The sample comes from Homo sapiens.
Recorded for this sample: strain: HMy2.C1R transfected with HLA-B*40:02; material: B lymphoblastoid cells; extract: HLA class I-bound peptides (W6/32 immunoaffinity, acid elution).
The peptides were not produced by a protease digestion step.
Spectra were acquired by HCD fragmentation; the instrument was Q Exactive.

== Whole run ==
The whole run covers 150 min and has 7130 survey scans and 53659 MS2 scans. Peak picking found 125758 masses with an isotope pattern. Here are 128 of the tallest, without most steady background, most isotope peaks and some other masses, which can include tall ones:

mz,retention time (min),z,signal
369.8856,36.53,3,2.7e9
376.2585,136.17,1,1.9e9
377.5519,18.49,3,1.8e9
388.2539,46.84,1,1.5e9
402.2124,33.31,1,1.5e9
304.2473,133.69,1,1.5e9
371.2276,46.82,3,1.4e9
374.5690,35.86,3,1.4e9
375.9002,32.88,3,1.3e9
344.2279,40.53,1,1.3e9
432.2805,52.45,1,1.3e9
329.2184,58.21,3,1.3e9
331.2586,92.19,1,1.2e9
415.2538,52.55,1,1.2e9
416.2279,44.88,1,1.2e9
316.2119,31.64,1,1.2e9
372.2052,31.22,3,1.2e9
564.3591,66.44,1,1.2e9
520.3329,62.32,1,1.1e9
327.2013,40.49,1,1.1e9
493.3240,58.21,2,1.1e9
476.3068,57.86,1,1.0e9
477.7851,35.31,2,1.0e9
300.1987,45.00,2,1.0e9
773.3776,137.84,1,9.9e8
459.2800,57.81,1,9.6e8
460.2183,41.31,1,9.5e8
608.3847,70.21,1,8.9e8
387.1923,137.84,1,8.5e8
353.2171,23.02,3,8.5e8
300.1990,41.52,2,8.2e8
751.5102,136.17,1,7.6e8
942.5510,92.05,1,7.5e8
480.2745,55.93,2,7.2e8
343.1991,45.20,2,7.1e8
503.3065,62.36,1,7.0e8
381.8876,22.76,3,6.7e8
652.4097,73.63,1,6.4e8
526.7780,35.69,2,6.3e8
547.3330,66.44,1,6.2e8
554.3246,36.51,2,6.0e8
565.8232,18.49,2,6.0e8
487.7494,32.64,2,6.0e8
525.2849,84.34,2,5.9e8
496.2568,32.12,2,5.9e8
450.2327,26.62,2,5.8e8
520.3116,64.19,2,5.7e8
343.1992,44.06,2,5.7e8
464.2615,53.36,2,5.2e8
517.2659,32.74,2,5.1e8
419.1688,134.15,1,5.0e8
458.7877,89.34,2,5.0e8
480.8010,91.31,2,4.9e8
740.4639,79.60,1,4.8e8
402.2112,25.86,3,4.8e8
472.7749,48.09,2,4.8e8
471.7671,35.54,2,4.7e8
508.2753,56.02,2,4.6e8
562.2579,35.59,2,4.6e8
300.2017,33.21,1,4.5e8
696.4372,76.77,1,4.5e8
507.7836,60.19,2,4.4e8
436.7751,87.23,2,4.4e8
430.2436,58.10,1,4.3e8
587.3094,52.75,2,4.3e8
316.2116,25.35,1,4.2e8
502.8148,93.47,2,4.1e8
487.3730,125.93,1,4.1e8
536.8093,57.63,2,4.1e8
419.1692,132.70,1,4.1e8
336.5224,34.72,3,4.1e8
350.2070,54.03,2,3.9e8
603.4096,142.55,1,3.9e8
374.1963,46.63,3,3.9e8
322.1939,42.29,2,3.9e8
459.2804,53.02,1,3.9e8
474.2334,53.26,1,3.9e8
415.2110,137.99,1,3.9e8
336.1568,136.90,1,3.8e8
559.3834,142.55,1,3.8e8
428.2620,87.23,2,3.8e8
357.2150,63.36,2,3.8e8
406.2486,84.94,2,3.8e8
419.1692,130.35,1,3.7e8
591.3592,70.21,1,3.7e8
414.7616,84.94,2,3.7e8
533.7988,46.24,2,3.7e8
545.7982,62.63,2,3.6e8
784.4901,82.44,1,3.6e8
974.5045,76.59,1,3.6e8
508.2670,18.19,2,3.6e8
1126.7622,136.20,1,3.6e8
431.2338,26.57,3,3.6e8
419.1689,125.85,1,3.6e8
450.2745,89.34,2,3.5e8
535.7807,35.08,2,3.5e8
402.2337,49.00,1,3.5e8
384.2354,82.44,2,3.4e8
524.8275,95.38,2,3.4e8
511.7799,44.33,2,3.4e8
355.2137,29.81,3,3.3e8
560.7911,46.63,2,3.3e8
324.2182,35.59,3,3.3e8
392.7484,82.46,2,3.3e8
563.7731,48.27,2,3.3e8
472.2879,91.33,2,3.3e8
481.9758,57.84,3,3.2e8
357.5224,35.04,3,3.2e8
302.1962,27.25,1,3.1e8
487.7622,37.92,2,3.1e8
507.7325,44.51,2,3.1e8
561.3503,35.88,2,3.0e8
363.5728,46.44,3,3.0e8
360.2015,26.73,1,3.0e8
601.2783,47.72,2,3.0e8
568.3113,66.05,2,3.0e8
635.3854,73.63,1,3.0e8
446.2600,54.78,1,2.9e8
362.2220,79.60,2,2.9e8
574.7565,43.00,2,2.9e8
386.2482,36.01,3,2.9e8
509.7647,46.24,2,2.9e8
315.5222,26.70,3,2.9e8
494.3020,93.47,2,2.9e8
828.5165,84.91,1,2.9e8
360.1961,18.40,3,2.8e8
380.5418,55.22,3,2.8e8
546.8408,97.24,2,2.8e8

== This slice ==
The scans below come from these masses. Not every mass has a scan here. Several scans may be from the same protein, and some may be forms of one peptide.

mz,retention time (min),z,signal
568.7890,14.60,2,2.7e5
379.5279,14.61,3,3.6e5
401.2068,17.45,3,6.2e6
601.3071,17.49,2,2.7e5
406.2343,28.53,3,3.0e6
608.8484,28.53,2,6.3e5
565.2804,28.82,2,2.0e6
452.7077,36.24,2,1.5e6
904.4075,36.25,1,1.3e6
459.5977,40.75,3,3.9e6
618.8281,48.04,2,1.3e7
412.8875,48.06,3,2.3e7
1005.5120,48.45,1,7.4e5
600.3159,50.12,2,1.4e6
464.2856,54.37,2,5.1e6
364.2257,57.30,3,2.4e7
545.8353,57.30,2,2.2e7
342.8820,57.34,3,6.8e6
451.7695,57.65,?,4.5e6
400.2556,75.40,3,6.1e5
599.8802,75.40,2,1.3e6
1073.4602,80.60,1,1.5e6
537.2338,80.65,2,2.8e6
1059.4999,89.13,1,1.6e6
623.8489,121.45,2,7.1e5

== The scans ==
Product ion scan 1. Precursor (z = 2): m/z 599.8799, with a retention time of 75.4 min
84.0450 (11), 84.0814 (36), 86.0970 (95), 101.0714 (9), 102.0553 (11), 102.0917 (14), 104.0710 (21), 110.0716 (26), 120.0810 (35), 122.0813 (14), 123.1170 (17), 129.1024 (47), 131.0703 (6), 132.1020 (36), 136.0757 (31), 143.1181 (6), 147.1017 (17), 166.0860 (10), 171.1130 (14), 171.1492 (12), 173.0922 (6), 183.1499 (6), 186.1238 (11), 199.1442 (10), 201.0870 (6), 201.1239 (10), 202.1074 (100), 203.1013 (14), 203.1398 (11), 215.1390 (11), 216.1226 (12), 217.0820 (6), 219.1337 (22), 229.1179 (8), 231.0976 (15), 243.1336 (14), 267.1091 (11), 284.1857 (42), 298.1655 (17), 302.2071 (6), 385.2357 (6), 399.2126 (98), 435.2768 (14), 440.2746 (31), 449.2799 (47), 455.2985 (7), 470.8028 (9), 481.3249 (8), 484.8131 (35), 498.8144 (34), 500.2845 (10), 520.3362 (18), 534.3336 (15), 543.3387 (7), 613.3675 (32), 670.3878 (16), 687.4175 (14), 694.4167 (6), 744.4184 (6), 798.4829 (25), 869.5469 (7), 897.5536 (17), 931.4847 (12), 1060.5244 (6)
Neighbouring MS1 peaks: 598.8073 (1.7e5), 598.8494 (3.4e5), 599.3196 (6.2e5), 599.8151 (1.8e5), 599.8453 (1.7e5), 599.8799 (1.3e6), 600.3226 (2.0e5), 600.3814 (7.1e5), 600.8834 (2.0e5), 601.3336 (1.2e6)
Best match: RETLLGKVVAL (98%)
Peak annotations: 84.0450 (E-H2O immonium), 84.0814 (K-NH3 immonium), 86.0970 (L/I immonium), 102.0553 (E immonium), 132.1020 (y1), 203.1398 (y2), 302.2071 (y3), 440.2746 (b8-H2O^2), 449.2799 (b8^2), 498.8144 (b9^2), 500.2845 (b4), 534.3336 (b10^2), 613.3675 (b5), 670.3878 (b6), 798.4829 (b7), 897.5536 (b8)

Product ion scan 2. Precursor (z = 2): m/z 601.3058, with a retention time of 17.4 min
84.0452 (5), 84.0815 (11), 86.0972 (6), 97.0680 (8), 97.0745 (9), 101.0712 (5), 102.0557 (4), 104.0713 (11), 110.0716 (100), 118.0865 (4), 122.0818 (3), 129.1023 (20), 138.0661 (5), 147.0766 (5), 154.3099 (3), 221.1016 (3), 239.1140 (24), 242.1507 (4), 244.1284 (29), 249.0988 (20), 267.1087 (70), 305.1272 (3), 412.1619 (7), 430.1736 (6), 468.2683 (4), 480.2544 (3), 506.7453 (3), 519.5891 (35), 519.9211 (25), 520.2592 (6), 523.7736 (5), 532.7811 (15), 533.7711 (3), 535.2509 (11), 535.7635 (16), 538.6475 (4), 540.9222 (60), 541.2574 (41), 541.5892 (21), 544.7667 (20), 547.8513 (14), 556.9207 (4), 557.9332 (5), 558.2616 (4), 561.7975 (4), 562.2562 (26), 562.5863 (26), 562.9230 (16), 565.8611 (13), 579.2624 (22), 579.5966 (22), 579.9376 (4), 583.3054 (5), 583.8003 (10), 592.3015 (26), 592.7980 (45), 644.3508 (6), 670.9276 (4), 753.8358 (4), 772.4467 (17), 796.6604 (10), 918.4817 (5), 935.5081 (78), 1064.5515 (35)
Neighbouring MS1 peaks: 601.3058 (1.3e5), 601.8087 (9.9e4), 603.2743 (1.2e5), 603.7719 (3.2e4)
Best match: HEYKNRNQL (99%)
Peak annotations: 84.0452 (E-H2O immonium), 84.0815 (K-NH3 immonium), 86.0972 (L/I immonium), 101.0712 (Q immonium), 102.0557 (E immonium), 110.0716 (H immonium), 239.1140 (a2), 242.1507 (y2-H2O), 249.0988 (b2-H2O), 267.1087 (b2), 412.1619 (b3-H2O), 430.1736 (b3), 523.7736 (y8-H2O^2), 532.7811 (y8^2), 535.2509 (int(EYKN)), 535.7635 (b8^2), 558.2616 (b4), 592.3015 (p-H2O^2), 592.7980 (p-NH3^2), 644.3508 (y5), 772.4467 (y6), 918.4817 (y7-NH3), 935.5081 (y7), 1064.5515 (y8)

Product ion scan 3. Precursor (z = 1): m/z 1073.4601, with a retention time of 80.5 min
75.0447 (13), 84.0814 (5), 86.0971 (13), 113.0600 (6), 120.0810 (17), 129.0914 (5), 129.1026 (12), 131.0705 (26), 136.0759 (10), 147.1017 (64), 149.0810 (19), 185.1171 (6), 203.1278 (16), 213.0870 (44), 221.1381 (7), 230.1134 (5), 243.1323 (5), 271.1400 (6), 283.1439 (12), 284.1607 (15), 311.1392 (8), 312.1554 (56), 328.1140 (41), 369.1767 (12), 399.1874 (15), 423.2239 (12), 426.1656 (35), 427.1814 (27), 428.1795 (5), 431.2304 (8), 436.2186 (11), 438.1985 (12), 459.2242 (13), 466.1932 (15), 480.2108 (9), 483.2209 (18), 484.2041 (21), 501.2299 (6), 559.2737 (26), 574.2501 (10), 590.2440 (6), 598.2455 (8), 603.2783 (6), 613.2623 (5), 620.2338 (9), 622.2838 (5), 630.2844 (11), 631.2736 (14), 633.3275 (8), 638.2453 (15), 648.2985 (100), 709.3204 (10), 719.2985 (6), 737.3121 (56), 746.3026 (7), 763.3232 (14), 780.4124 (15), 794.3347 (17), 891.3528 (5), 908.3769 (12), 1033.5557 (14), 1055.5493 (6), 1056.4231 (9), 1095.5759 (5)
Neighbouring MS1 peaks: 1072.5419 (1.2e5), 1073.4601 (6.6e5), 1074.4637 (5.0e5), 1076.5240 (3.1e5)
Best match: FYDPDVGNF (99%)
Peak annotations: 120.0810 (F immonium), 136.0759 (Y immonium), 271.1400 (int(VGN)), 283.1439 (a2), 311.1392 (b2), 312.1554 (int(PDV)), 328.1140 (int(DPD)), 369.1767 (int(PDVG)), 426.1656 (b3), 427.1814 (int(DPDV)), 436.2186 (y4), 483.2209 (int(PDVGN)), 620.2338 (b5-H2O), 630.2844 (y6-H2O), 631.2736 (y6-NH3), 638.2453 (b5), 648.2985 (y6), 709.3204 (a6), 719.2985 (b6-H2O), 737.3121 (b6), 746.3026 (y7-NH3), 763.3232 (y7), 794.3347 (b7), 891.3528 (b8-NH3), 908.3769 (b8), 1056.4231 (p-NH3)

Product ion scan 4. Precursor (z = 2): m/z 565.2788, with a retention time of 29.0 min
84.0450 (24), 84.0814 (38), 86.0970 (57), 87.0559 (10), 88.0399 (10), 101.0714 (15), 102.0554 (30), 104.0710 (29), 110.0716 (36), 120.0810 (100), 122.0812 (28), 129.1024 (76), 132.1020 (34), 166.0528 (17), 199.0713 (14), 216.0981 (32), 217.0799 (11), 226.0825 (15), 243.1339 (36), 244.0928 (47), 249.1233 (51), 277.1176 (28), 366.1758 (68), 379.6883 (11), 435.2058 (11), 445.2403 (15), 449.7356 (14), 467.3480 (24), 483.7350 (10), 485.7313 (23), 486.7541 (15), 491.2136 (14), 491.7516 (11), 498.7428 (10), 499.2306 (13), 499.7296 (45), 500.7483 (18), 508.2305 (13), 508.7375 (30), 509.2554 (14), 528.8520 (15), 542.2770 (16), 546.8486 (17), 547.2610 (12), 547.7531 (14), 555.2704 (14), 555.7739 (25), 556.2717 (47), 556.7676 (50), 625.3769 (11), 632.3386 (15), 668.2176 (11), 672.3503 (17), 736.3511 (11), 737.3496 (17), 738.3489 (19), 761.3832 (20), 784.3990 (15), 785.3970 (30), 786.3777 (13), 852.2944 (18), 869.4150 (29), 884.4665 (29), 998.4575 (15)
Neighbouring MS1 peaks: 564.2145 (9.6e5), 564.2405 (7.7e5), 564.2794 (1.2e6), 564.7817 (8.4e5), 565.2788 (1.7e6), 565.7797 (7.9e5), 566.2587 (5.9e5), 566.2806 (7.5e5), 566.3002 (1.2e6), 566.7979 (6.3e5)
Best match: (pyro)-QEKERSQEL (99%)
Peak annotations: 84.0450 (a1), 84.0814 (K-NH3 immonium), 86.0970 (L/I immonium), 101.0714 (Q immonium), 102.0554 (E immonium), 132.1020 (y1), 243.1339 (y2-H2O), 435.2058 (b7^2), 445.2403 (y7^2), 491.2136 (b8-NH3^2), 499.7296 (b8^2), 556.2717 (p-H2O^2), 556.7676 (p-NH3^2), 632.3386 (y5), 761.3832 (y6), 869.4150 (b7), 998.4575 (b8)

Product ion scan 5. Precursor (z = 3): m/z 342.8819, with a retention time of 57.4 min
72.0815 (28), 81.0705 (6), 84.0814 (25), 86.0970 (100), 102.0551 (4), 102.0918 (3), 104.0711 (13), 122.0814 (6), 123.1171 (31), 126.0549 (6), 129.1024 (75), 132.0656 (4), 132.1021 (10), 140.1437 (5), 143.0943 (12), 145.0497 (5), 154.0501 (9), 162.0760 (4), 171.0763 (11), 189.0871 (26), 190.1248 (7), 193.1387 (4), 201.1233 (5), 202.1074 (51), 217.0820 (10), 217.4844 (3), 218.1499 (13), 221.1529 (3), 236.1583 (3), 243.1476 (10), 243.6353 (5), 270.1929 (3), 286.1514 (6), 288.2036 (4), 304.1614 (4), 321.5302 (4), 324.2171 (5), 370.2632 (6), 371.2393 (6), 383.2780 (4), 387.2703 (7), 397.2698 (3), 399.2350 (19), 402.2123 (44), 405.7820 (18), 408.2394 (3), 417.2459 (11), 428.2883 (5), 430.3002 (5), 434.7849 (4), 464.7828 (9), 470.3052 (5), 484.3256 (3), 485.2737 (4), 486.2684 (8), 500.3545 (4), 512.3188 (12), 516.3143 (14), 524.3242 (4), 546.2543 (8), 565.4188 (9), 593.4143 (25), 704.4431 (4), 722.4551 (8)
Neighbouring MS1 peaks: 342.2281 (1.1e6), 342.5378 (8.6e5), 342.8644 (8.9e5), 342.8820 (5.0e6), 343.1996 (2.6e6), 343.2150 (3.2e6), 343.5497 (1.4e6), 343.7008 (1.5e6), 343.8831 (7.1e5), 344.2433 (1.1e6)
Best match: SEIRLPLKA (99%)
Peak annotations: 84.0814 (K-NH3 immonium), 86.0970 (L/I immonium), 102.0551 (E immonium), 189.0871 (a2), 201.1233 (y2-NH3), 217.0820 (b2), 218.1499 (y2), 243.6353 (b4^2), 383.2780 (int(IRL)), 397.2698 (y7-NH3^2), 399.2350 (int(EIR)), 405.7820 (y7^2), 428.2883 (y4), 470.3052 (y8^2), 486.2684 (b4), 512.3188 (int(EIRL))

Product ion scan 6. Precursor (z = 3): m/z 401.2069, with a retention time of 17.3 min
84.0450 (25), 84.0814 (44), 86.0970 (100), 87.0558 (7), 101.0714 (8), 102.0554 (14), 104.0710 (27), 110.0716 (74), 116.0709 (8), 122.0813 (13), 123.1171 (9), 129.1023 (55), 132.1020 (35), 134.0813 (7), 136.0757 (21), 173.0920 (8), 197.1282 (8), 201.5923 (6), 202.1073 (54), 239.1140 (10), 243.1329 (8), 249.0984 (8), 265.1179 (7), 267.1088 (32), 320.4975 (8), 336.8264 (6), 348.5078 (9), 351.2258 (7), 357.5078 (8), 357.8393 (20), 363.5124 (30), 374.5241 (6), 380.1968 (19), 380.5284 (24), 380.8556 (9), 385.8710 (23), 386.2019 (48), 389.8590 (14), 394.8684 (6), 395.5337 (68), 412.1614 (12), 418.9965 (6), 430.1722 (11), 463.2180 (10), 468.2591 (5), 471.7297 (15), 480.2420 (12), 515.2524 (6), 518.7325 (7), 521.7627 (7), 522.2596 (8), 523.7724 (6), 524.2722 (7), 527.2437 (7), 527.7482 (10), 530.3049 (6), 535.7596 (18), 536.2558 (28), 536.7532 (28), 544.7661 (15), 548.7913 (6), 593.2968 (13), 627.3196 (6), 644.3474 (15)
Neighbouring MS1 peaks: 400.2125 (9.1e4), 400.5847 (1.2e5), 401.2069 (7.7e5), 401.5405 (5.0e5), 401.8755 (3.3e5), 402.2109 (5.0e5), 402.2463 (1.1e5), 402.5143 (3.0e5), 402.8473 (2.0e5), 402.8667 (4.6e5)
Same neutral mass as scan 2, at another charge and at about the same time. Recurring here: that scan's b2, b3, b8^2 and y5.
Best match: HEYKNRNQL (99%)
Peak annotations: 84.0450 (E-H2O immonium), 84.0814 (K-NH3 immonium), 86.0970 (L/I immonium), 87.0558 (N immonium), 101.0714 (Q immonium), 102.0554 (E immonium), 110.0716 (H immonium), 132.1020 (y1), 136.0757 (Y immonium), 239.1140 (a2), 243.1329 (y2-NH3), 249.0984 (b2-H2O), 267.1088 (b2), 395.5337 (p-NH3^3), 412.1614 (b3-H2O), 430.1722 (b3), 463.2180 (b7-NH3^2), 468.2591 (y7^2), 471.7297 (b7^2), 523.7724 (y8-H2O^2), 524.2722 (y8-H2O^2 M+1), 527.2437 (b8-NH3^2), 530.3049 (y4), 535.7596 (b8^2), 627.3196 (y5-NH3), 644.3474 (y5)

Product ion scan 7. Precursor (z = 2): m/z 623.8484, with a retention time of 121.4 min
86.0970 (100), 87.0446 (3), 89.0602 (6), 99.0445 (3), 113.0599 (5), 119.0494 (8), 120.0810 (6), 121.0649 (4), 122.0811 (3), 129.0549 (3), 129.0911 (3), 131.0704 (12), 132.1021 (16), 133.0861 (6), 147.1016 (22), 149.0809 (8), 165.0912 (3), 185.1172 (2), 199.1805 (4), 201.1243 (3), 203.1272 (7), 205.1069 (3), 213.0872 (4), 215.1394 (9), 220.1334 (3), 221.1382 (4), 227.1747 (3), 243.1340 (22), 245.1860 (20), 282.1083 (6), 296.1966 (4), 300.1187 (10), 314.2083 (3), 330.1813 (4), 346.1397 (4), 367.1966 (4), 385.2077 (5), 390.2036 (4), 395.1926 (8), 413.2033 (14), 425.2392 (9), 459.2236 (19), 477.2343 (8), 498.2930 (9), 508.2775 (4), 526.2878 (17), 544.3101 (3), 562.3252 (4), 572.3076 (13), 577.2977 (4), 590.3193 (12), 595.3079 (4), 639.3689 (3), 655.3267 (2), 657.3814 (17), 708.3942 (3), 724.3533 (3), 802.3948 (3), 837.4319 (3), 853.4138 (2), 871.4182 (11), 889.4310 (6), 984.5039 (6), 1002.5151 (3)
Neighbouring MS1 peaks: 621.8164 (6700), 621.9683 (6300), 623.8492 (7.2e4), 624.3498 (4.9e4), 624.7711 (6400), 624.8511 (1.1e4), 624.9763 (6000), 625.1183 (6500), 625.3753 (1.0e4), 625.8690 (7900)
Best match: IEFSIPDSLLI (99%)
Peak annotations: 86.0970 (L/I immonium), 120.0810 (F immonium), 132.1021 (y1), 201.1243 (int(SI)), 213.0872 (int(PD)), 215.1394 (a2), 227.1747 (y2-H2O), 243.1340 (b2), 245.1860 (y2), 282.1083 (int(PDS-H2O)), 296.1966 (int(SLL-H2O)), 300.1187 (int(PDS)), 314.2083 (int(SLL)), 390.2036 (b3), 413.2033 (int(SIPD)), 459.2236 (b4-H2O), 477.2343 (b4), 526.2878 (int(PDSLL)), 562.3252 (a5), 572.3076 (b5-H2O), 590.3193 (b5), 639.3689 (y6-H2O), 657.3814 (y6), 802.3948 (b7), 871.4182 (b8-H2O), 889.4310 (b8), 984.5039 (b9-H2O), 1002.5151 (b9)

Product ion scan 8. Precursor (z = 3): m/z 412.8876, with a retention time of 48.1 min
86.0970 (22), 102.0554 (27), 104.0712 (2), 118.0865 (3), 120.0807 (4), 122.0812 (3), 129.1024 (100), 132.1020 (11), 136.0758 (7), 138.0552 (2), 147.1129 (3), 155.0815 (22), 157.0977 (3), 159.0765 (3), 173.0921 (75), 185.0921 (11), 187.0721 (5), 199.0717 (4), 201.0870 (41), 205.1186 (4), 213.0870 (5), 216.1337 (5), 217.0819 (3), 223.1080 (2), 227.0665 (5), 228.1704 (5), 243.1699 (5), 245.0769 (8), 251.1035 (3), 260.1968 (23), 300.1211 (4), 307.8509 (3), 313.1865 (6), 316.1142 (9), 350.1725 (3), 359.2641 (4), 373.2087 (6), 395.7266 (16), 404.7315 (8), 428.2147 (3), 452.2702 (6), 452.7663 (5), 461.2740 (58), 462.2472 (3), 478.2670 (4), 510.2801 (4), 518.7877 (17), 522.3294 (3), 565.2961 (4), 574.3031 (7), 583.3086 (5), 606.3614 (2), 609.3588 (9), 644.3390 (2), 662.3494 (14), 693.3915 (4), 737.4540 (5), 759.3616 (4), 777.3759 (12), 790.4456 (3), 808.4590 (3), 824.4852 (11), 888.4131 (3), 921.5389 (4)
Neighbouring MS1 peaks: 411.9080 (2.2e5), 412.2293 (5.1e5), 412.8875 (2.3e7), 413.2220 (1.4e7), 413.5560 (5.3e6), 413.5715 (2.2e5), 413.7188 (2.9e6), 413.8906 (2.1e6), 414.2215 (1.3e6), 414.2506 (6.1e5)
Best match: AEDPSKSYVKL (99%)
Peak annotations: 86.0970 (L/I immonium), 102.0554 (E immonium), 132.1020 (y1), 136.0758 (Y immonium), 157.0977 (int(PS-CO)), 173.0921 (a2), 185.0921 (int(PS)), 201.0870 (b2), 213.0870 (int(DP)), 216.1337 (int(SK)), 217.0819 (int(ED-CO)), 223.1080 (int(SY-CO)), 227.0665 (int(ED-H2O)), 228.1704 (int(VK)), 243.1699 (y2-NH3), 245.0769 (int(ED)), 251.1035 (int(SY)), 260.1968 (y2), 300.1211 (int(DPS)), 307.8509 (y8^3), 313.1865 (int(PSK)), 316.1142 (b3), 350.1725 (int(SYV)), 359.2641 (y3), 428.2147 (int(DPSK)), 452.2702 (y8-H2O^2), 461.2740 (y8^2), 478.2670 (int(KSYV)), 518.7877 (y9^2), 522.3294 (y4), 574.3031 (y10-H2O^2), 583.3086 (y10^2), 609.3588 (y5), 662.3494 (int(PSKSYV)), 737.4540 (y6), 824.4852 (y7), 921.5389 (y8)

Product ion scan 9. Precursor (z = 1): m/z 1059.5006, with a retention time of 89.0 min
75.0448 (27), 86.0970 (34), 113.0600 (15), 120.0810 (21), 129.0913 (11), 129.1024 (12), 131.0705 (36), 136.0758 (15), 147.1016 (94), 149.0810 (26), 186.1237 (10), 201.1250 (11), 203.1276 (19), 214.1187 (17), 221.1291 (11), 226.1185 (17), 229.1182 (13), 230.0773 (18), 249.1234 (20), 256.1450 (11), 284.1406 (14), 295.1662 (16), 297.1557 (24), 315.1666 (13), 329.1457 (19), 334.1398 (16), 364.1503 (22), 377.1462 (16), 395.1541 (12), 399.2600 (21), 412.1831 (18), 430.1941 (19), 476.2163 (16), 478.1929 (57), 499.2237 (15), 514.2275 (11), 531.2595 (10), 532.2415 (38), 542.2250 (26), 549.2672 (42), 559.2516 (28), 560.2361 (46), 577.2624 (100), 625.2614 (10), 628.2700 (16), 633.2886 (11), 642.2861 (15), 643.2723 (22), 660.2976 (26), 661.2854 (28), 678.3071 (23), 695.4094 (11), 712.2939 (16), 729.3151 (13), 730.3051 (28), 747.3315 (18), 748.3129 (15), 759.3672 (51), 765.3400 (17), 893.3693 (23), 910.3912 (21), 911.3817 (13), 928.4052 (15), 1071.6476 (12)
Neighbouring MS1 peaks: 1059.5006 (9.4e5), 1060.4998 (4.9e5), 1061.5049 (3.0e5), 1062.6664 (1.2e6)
Best match: TFDNVTSYL (98%)
Peak annotations: 86.0970 (L/I immonium), 120.0810 (F immonium), 136.0758 (Y immonium), 221.1291 (a2), 249.1234 (b2), 295.1662 (y2), 297.1557 (int(NVT-H2O)), 315.1666 (int(NVT)), 329.1457 (int(DNV)), 364.1503 (b3), 377.1462 (int(FDN)), 430.1941 (int(DNVT)), 476.2163 (int(FDNV)), 478.1929 (b4), 549.2672 (a5), 559.2516 (b5-H2O), 560.2361 (b5-NH3), 577.2624 (b5), 660.2976 (b6-H2O), 661.2854 (b6-NH3), 678.3071 (b6), 747.3315 (b7-H2O), 748.3129 (b7-NH3), 765.3400 (b7), 910.3912 (b8-H2O), 911.3817 (b8-NH3), 928.4052 (b8)

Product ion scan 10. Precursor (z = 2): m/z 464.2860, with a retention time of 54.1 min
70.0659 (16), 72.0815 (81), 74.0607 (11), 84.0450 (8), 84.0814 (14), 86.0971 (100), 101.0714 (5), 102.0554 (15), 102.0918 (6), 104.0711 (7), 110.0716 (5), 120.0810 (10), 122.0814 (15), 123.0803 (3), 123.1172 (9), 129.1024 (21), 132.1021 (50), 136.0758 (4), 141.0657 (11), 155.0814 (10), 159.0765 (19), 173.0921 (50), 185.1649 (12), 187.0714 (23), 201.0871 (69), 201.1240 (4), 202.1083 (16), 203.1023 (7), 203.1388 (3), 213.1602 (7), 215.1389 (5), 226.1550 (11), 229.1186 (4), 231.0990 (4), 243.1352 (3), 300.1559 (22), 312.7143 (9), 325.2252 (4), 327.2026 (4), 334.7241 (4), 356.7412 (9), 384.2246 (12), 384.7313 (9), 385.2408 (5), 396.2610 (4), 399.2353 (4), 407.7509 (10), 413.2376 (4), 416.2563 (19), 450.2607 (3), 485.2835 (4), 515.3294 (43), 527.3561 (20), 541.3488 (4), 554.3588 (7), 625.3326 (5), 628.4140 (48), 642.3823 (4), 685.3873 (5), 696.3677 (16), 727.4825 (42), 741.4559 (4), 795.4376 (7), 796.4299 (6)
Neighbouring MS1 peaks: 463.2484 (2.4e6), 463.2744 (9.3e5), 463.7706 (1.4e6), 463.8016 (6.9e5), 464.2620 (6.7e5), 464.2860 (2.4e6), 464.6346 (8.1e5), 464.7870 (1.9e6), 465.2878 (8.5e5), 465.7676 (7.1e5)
Best match: AEVIVRQL (99%)
Peak annotations: 72.0815 (V immonium), 84.0450 (E-H2O immonium), 86.0971 (L/I immonium), 101.0714 (Q immonium), 102.0554 (E immonium), 132.1021 (y1), 173.0921 (a2), 185.1649 (int(VI-CO)), 201.0871 (b2), 201.1240 (int(EV-CO)), 213.1602 (int(VI)), 229.1186 (int(EV)), 243.1352 (y2-NH3), 300.1559 (b3), 399.2353 (y3-NH3), 413.2376 (b4), 515.3294 (y4), 628.4140 (y5), 727.4825 (y6)

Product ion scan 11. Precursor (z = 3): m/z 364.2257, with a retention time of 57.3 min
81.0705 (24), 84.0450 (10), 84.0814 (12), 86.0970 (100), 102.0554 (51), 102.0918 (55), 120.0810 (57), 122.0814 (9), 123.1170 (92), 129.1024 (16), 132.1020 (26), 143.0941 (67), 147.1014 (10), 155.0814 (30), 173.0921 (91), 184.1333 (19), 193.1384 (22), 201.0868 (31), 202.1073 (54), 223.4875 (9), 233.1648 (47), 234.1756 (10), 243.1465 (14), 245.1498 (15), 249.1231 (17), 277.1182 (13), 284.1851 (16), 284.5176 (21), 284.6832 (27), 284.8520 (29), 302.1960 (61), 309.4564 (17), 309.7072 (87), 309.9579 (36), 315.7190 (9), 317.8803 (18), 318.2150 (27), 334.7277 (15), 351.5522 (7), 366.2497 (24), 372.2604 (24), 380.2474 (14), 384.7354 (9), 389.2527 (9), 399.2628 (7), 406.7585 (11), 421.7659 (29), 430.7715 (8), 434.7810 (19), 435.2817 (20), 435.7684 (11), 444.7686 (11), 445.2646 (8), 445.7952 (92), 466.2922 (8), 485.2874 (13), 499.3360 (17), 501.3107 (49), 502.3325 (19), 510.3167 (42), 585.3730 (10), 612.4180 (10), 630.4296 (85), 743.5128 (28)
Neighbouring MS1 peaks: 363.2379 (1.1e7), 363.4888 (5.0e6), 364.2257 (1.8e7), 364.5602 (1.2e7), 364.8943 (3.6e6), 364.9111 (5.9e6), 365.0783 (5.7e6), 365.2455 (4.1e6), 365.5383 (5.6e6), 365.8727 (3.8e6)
Best match: AEFIKRTIL (99%)
Peak annotations: 84.0450 (E-H2O immonium), 84.0814 (K-NH3 immonium), 86.0970 (L/I immonium), 102.0554 (E immonium), 120.0810 (F immonium), 132.1020 (y1), 173.0921 (a2), 201.0868 (b2), 315.7190 (y5^2), 372.2604 (y6^2), 389.2527 (int(FIK)), 445.7952 (y7^2), 499.3360 (int(IKRT)), 501.3107 (y8-H2O^2), 502.3325 (y4), 510.3167 (y8^2), 612.4180 (y5-H2O), 630.4296 (y5), 743.5128 (y6)

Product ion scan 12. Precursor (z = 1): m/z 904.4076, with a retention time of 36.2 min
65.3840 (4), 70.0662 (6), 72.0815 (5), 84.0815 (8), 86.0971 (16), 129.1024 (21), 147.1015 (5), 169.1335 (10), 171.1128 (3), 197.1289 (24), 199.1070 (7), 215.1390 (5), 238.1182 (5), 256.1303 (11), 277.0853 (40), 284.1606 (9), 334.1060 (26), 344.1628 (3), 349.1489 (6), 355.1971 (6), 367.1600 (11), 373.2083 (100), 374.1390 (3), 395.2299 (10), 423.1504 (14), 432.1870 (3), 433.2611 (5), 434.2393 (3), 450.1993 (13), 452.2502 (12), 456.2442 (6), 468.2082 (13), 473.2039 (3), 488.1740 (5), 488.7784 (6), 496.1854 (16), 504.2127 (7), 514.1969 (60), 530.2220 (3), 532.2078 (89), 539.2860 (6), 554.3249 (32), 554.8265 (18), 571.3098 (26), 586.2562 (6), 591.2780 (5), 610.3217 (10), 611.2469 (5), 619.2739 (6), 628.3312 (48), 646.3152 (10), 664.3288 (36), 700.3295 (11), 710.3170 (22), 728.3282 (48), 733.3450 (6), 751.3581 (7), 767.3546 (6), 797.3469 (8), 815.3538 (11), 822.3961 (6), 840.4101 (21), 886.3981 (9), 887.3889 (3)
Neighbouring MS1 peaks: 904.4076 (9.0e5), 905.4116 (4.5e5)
Best match: M(ox)EGPTPVSA (99%)
Peak annotations: 70.0662 (P immonium), 72.0815 (V immonium), 169.1335 (int(PV-CO)), 171.1128 (int(PT-CO)), 197.1289 (int(PV)), 199.1070 (int(PT)), 238.1182 (int(GPT-H2O)), 256.1303 (int(GPT)), 277.0853 (b2), 284.1606 (int(PVS)), 334.1060 (b3), 355.1971 (y4-H2O), 367.1600 (b4-CH4SO), 373.2083 (y4), 395.2299 (int(PTPV)), 456.2442 (y5-H2O), 468.2082 (b5-CH4SO), 504.2127 (a5), 514.1969 (b5-H2O), 532.2078 (b5), 571.3098 (y6), 610.3217 (y7-H2O), 611.2469 (b6-H2O), 628.3312 (y7), 664.3288 (b7-CH4SO), 700.3295 (a7), 710.3170 (b7-H2O), 728.3282 (b7), 751.3581 (b8-CH4SO), 797.3469 (b8-H2O), 815.3538 (b8), 840.4101 (p-CH4SO), 886.3981 (p-H2O), 887.3889 (p-NH3)

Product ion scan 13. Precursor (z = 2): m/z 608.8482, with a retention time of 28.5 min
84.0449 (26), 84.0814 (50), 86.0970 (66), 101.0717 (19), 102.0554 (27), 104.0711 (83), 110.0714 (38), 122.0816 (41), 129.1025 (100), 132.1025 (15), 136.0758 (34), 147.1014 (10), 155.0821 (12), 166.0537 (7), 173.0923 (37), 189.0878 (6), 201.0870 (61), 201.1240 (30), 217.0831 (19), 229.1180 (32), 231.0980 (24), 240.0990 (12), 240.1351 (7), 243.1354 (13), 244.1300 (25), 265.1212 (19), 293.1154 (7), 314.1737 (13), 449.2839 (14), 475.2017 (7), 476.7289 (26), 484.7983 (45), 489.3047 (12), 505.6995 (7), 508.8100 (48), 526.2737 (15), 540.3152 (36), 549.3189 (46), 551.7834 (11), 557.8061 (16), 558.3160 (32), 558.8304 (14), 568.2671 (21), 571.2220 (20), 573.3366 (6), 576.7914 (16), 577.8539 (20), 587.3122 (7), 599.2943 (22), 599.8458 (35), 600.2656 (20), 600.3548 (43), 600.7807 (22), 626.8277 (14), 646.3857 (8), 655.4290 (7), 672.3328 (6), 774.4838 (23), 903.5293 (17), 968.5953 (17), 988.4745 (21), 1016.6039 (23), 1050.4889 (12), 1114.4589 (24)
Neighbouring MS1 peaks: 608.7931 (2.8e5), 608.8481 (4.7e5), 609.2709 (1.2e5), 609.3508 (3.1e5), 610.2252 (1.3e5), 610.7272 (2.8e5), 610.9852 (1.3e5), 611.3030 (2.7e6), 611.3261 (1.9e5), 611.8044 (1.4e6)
Best match: AELEKRLKET (99%)
Peak annotations: 84.0449 (E-H2O immonium), 84.0814 (K-NH3 immonium), 86.0970 (L/I immonium), 102.0554 (y1-H2O), 173.0923 (a2), 201.0870 (b2), 231.0980 (y2-H2O), 314.1737 (b3), 484.7983 (b8^2), 508.8100 (y8^2), 540.3152 (b9-H2O^2), 549.3189 (b9^2), 573.3366 (y9^2), 599.8458 (p-H2O^2), 646.3857 (y5), 774.4838 (y6), 903.5293 (y7), 968.5953 (b8), 1016.6039 (y8)

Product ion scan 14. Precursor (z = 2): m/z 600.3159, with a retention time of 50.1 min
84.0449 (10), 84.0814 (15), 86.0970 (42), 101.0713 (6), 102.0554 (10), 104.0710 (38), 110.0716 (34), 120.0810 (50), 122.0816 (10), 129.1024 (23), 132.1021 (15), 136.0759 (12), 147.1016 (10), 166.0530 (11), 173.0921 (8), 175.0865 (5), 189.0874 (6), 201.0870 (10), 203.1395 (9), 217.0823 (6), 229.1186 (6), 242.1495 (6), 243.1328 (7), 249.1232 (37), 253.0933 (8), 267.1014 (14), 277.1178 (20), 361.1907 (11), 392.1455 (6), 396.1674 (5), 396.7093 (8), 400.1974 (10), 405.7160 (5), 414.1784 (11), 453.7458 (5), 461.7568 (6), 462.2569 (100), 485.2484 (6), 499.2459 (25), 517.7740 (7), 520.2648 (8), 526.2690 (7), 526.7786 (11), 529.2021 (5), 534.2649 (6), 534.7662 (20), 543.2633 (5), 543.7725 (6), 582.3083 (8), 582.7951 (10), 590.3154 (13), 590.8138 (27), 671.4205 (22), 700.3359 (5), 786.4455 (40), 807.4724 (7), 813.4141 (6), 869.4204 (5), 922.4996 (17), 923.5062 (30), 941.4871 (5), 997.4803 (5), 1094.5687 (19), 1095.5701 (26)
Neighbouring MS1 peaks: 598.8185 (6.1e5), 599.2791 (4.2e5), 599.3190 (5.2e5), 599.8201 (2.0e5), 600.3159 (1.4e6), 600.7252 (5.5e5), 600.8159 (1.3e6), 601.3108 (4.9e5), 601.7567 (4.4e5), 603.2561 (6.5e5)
Best match: FEHDARIQAL (90%)
Peak annotations: 84.0449 (E-H2O immonium), 86.0970 (L/I immonium), 101.0713 (Q immonium), 102.0554 (E immonium), 110.0716 (H immonium), 120.0810 (F immonium), 132.1021 (y1), 203.1395 (y2), 242.1495 (int(IQ)), 249.1232 (a2), 253.0933 (int(HD)), 277.1178 (b2), 396.1674 (b3-H2O), 414.1784 (b3), 453.7458 (y8-NH3^2), 462.2569 (y8^2), 499.2459 (b8^2), 517.7740 (y9-H2O^2), 526.7786 (y9^2), 529.2021 (b4), 534.7662 (b9^2), 671.4205 (y6), 786.4455 (y7), 869.4204 (b7), 923.5062 (y8), 997.4803 (b8)

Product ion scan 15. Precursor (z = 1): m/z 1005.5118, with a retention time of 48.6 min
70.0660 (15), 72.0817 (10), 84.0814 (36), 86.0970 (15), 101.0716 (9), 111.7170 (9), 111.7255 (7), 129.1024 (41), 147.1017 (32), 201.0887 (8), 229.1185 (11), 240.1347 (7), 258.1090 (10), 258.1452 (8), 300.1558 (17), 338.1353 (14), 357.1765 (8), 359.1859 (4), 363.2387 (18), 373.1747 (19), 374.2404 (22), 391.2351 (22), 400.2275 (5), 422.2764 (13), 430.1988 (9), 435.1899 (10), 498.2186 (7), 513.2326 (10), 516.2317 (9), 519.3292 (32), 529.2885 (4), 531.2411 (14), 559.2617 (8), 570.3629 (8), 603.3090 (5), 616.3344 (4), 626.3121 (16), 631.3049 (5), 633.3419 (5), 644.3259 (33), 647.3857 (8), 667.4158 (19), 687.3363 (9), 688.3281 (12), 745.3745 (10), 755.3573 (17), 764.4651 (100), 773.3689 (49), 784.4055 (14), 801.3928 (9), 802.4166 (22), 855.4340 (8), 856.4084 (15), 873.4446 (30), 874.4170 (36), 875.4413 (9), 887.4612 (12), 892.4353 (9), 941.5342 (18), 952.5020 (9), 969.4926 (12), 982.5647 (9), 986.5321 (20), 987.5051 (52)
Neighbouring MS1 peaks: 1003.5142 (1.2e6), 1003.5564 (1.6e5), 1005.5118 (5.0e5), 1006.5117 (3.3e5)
Best match: KEDGTLETL (99%)
Peak annotations: 84.0814 (K-NH3 immonium), 86.0970 (L/I immonium), 258.1452 (b2), 373.1747 (b3), 430.1988 (b4), 513.2326 (b5-H2O), 531.2411 (b5), 616.3344 (a6), 626.3121 (b6-H2O), 633.3419 (y6), 644.3259 (b6), 745.3745 (a7), 755.3573 (b7-H2O), 773.3689 (b7), 856.4084 (b8-H2O), 874.4170 (b8), 987.5051 (p-H2O)

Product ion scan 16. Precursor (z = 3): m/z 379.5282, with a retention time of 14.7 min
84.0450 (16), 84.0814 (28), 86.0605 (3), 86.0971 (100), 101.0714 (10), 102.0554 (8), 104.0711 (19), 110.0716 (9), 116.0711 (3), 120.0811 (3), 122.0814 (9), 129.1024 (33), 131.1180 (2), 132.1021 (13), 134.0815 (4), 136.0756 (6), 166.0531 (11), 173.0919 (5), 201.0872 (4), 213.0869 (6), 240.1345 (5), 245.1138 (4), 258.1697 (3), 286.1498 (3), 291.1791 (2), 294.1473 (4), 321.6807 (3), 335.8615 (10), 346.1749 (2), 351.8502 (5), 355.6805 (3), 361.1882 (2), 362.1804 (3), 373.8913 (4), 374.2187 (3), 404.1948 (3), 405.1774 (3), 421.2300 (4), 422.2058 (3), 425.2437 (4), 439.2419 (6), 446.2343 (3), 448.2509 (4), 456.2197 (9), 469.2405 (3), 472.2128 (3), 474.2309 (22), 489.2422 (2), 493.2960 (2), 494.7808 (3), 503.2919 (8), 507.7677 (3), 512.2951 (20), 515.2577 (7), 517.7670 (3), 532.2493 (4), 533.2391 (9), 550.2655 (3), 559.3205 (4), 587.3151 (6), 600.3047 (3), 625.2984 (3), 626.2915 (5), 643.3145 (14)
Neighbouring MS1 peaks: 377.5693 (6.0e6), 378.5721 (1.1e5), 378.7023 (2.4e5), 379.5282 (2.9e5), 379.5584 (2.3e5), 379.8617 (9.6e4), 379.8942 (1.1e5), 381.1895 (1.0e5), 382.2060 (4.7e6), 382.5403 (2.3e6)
Best match: RETSLQQKM(ox) (99%)
Peak annotations: 84.0450 (E-H2O immonium), 84.0814 (K-NH3 immonium), 86.0971 (L/I immonium), 101.0714 (Q immonium), 102.0554 (E immonium), 166.0531 (y1), 286.1498 (b2), 294.1473 (y2), 404.1948 (y3-H2O), 405.1774 (y3-NH3), 422.2058 (y3), 446.2343 (a4), 456.2197 (b4-H2O), 474.2309 (b4), 533.2391 (y4-NH3), 550.2655 (y4), 559.3205 (a5), 587.3151 (b5)

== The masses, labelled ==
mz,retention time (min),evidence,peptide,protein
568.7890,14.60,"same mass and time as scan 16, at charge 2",RETSLQQKM(ox),CCHCR1
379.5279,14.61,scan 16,RETSLQQKM(ox),CCHCR1
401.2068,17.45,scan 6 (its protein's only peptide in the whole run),HEYKNRNQL,CHD8 (rests on one peptide)
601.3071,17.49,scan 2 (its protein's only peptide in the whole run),HEYKNRNQL,CHD8 (rests on one peptide)
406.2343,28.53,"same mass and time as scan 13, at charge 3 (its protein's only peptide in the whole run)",AELEKRLKET,PARN (rests on one peptide)
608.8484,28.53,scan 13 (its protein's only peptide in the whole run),AELEKRLKET,PARN (rests on one peptide)
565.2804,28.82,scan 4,(pyro)-QEKERSQEL,CCHCR1
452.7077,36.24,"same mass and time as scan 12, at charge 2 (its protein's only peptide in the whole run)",M(ox)EGPTPVSA,MT-ND5 (rests on one peptide)
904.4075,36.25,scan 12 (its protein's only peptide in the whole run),M(ox)EGPTPVSA,MT-ND5 (rests on one peptide)
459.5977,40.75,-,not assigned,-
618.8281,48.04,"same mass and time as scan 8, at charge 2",AEDPSKSYVKL,HAT1
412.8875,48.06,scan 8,AEDPSKSYVKL,HAT1
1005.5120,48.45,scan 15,KEDGTLETL,HEATR3
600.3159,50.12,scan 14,FEHDARIQAL,FBXW8
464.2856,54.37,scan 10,AEVIVRQL,CCHCR1
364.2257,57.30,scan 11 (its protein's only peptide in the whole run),AEFIKRTIL,CENPN (rests on one peptide)
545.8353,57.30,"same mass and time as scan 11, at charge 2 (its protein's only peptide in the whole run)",AEFIKRTIL,CENPN (rests on one peptide)
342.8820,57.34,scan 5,SEIRLPLKA,ANLN
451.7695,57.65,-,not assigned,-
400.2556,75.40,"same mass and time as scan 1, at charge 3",RETLLGKVVAL,TELO2
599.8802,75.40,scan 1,RETLLGKVVAL,TELO2
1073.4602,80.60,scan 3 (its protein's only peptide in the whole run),FYDPDVGNF,HDAC3 (rests on one peptide)
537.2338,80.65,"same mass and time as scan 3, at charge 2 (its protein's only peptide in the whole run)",FYDPDVGNF,HDAC3 (rests on one peptide)
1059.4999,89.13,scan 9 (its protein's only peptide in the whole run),TFDNVTSYL,WDR4 (rests on one peptide)
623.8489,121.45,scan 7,IEFSIPDSLLI,AK2

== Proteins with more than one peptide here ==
- Scans 4, 10 and 16: 3 peptides of Coiled-coil alpha-helical rod protein 1 (CCHCR1, Q8TD31). These scans cover residues 91-98, 112-120 and 646-654 of its 782 residues.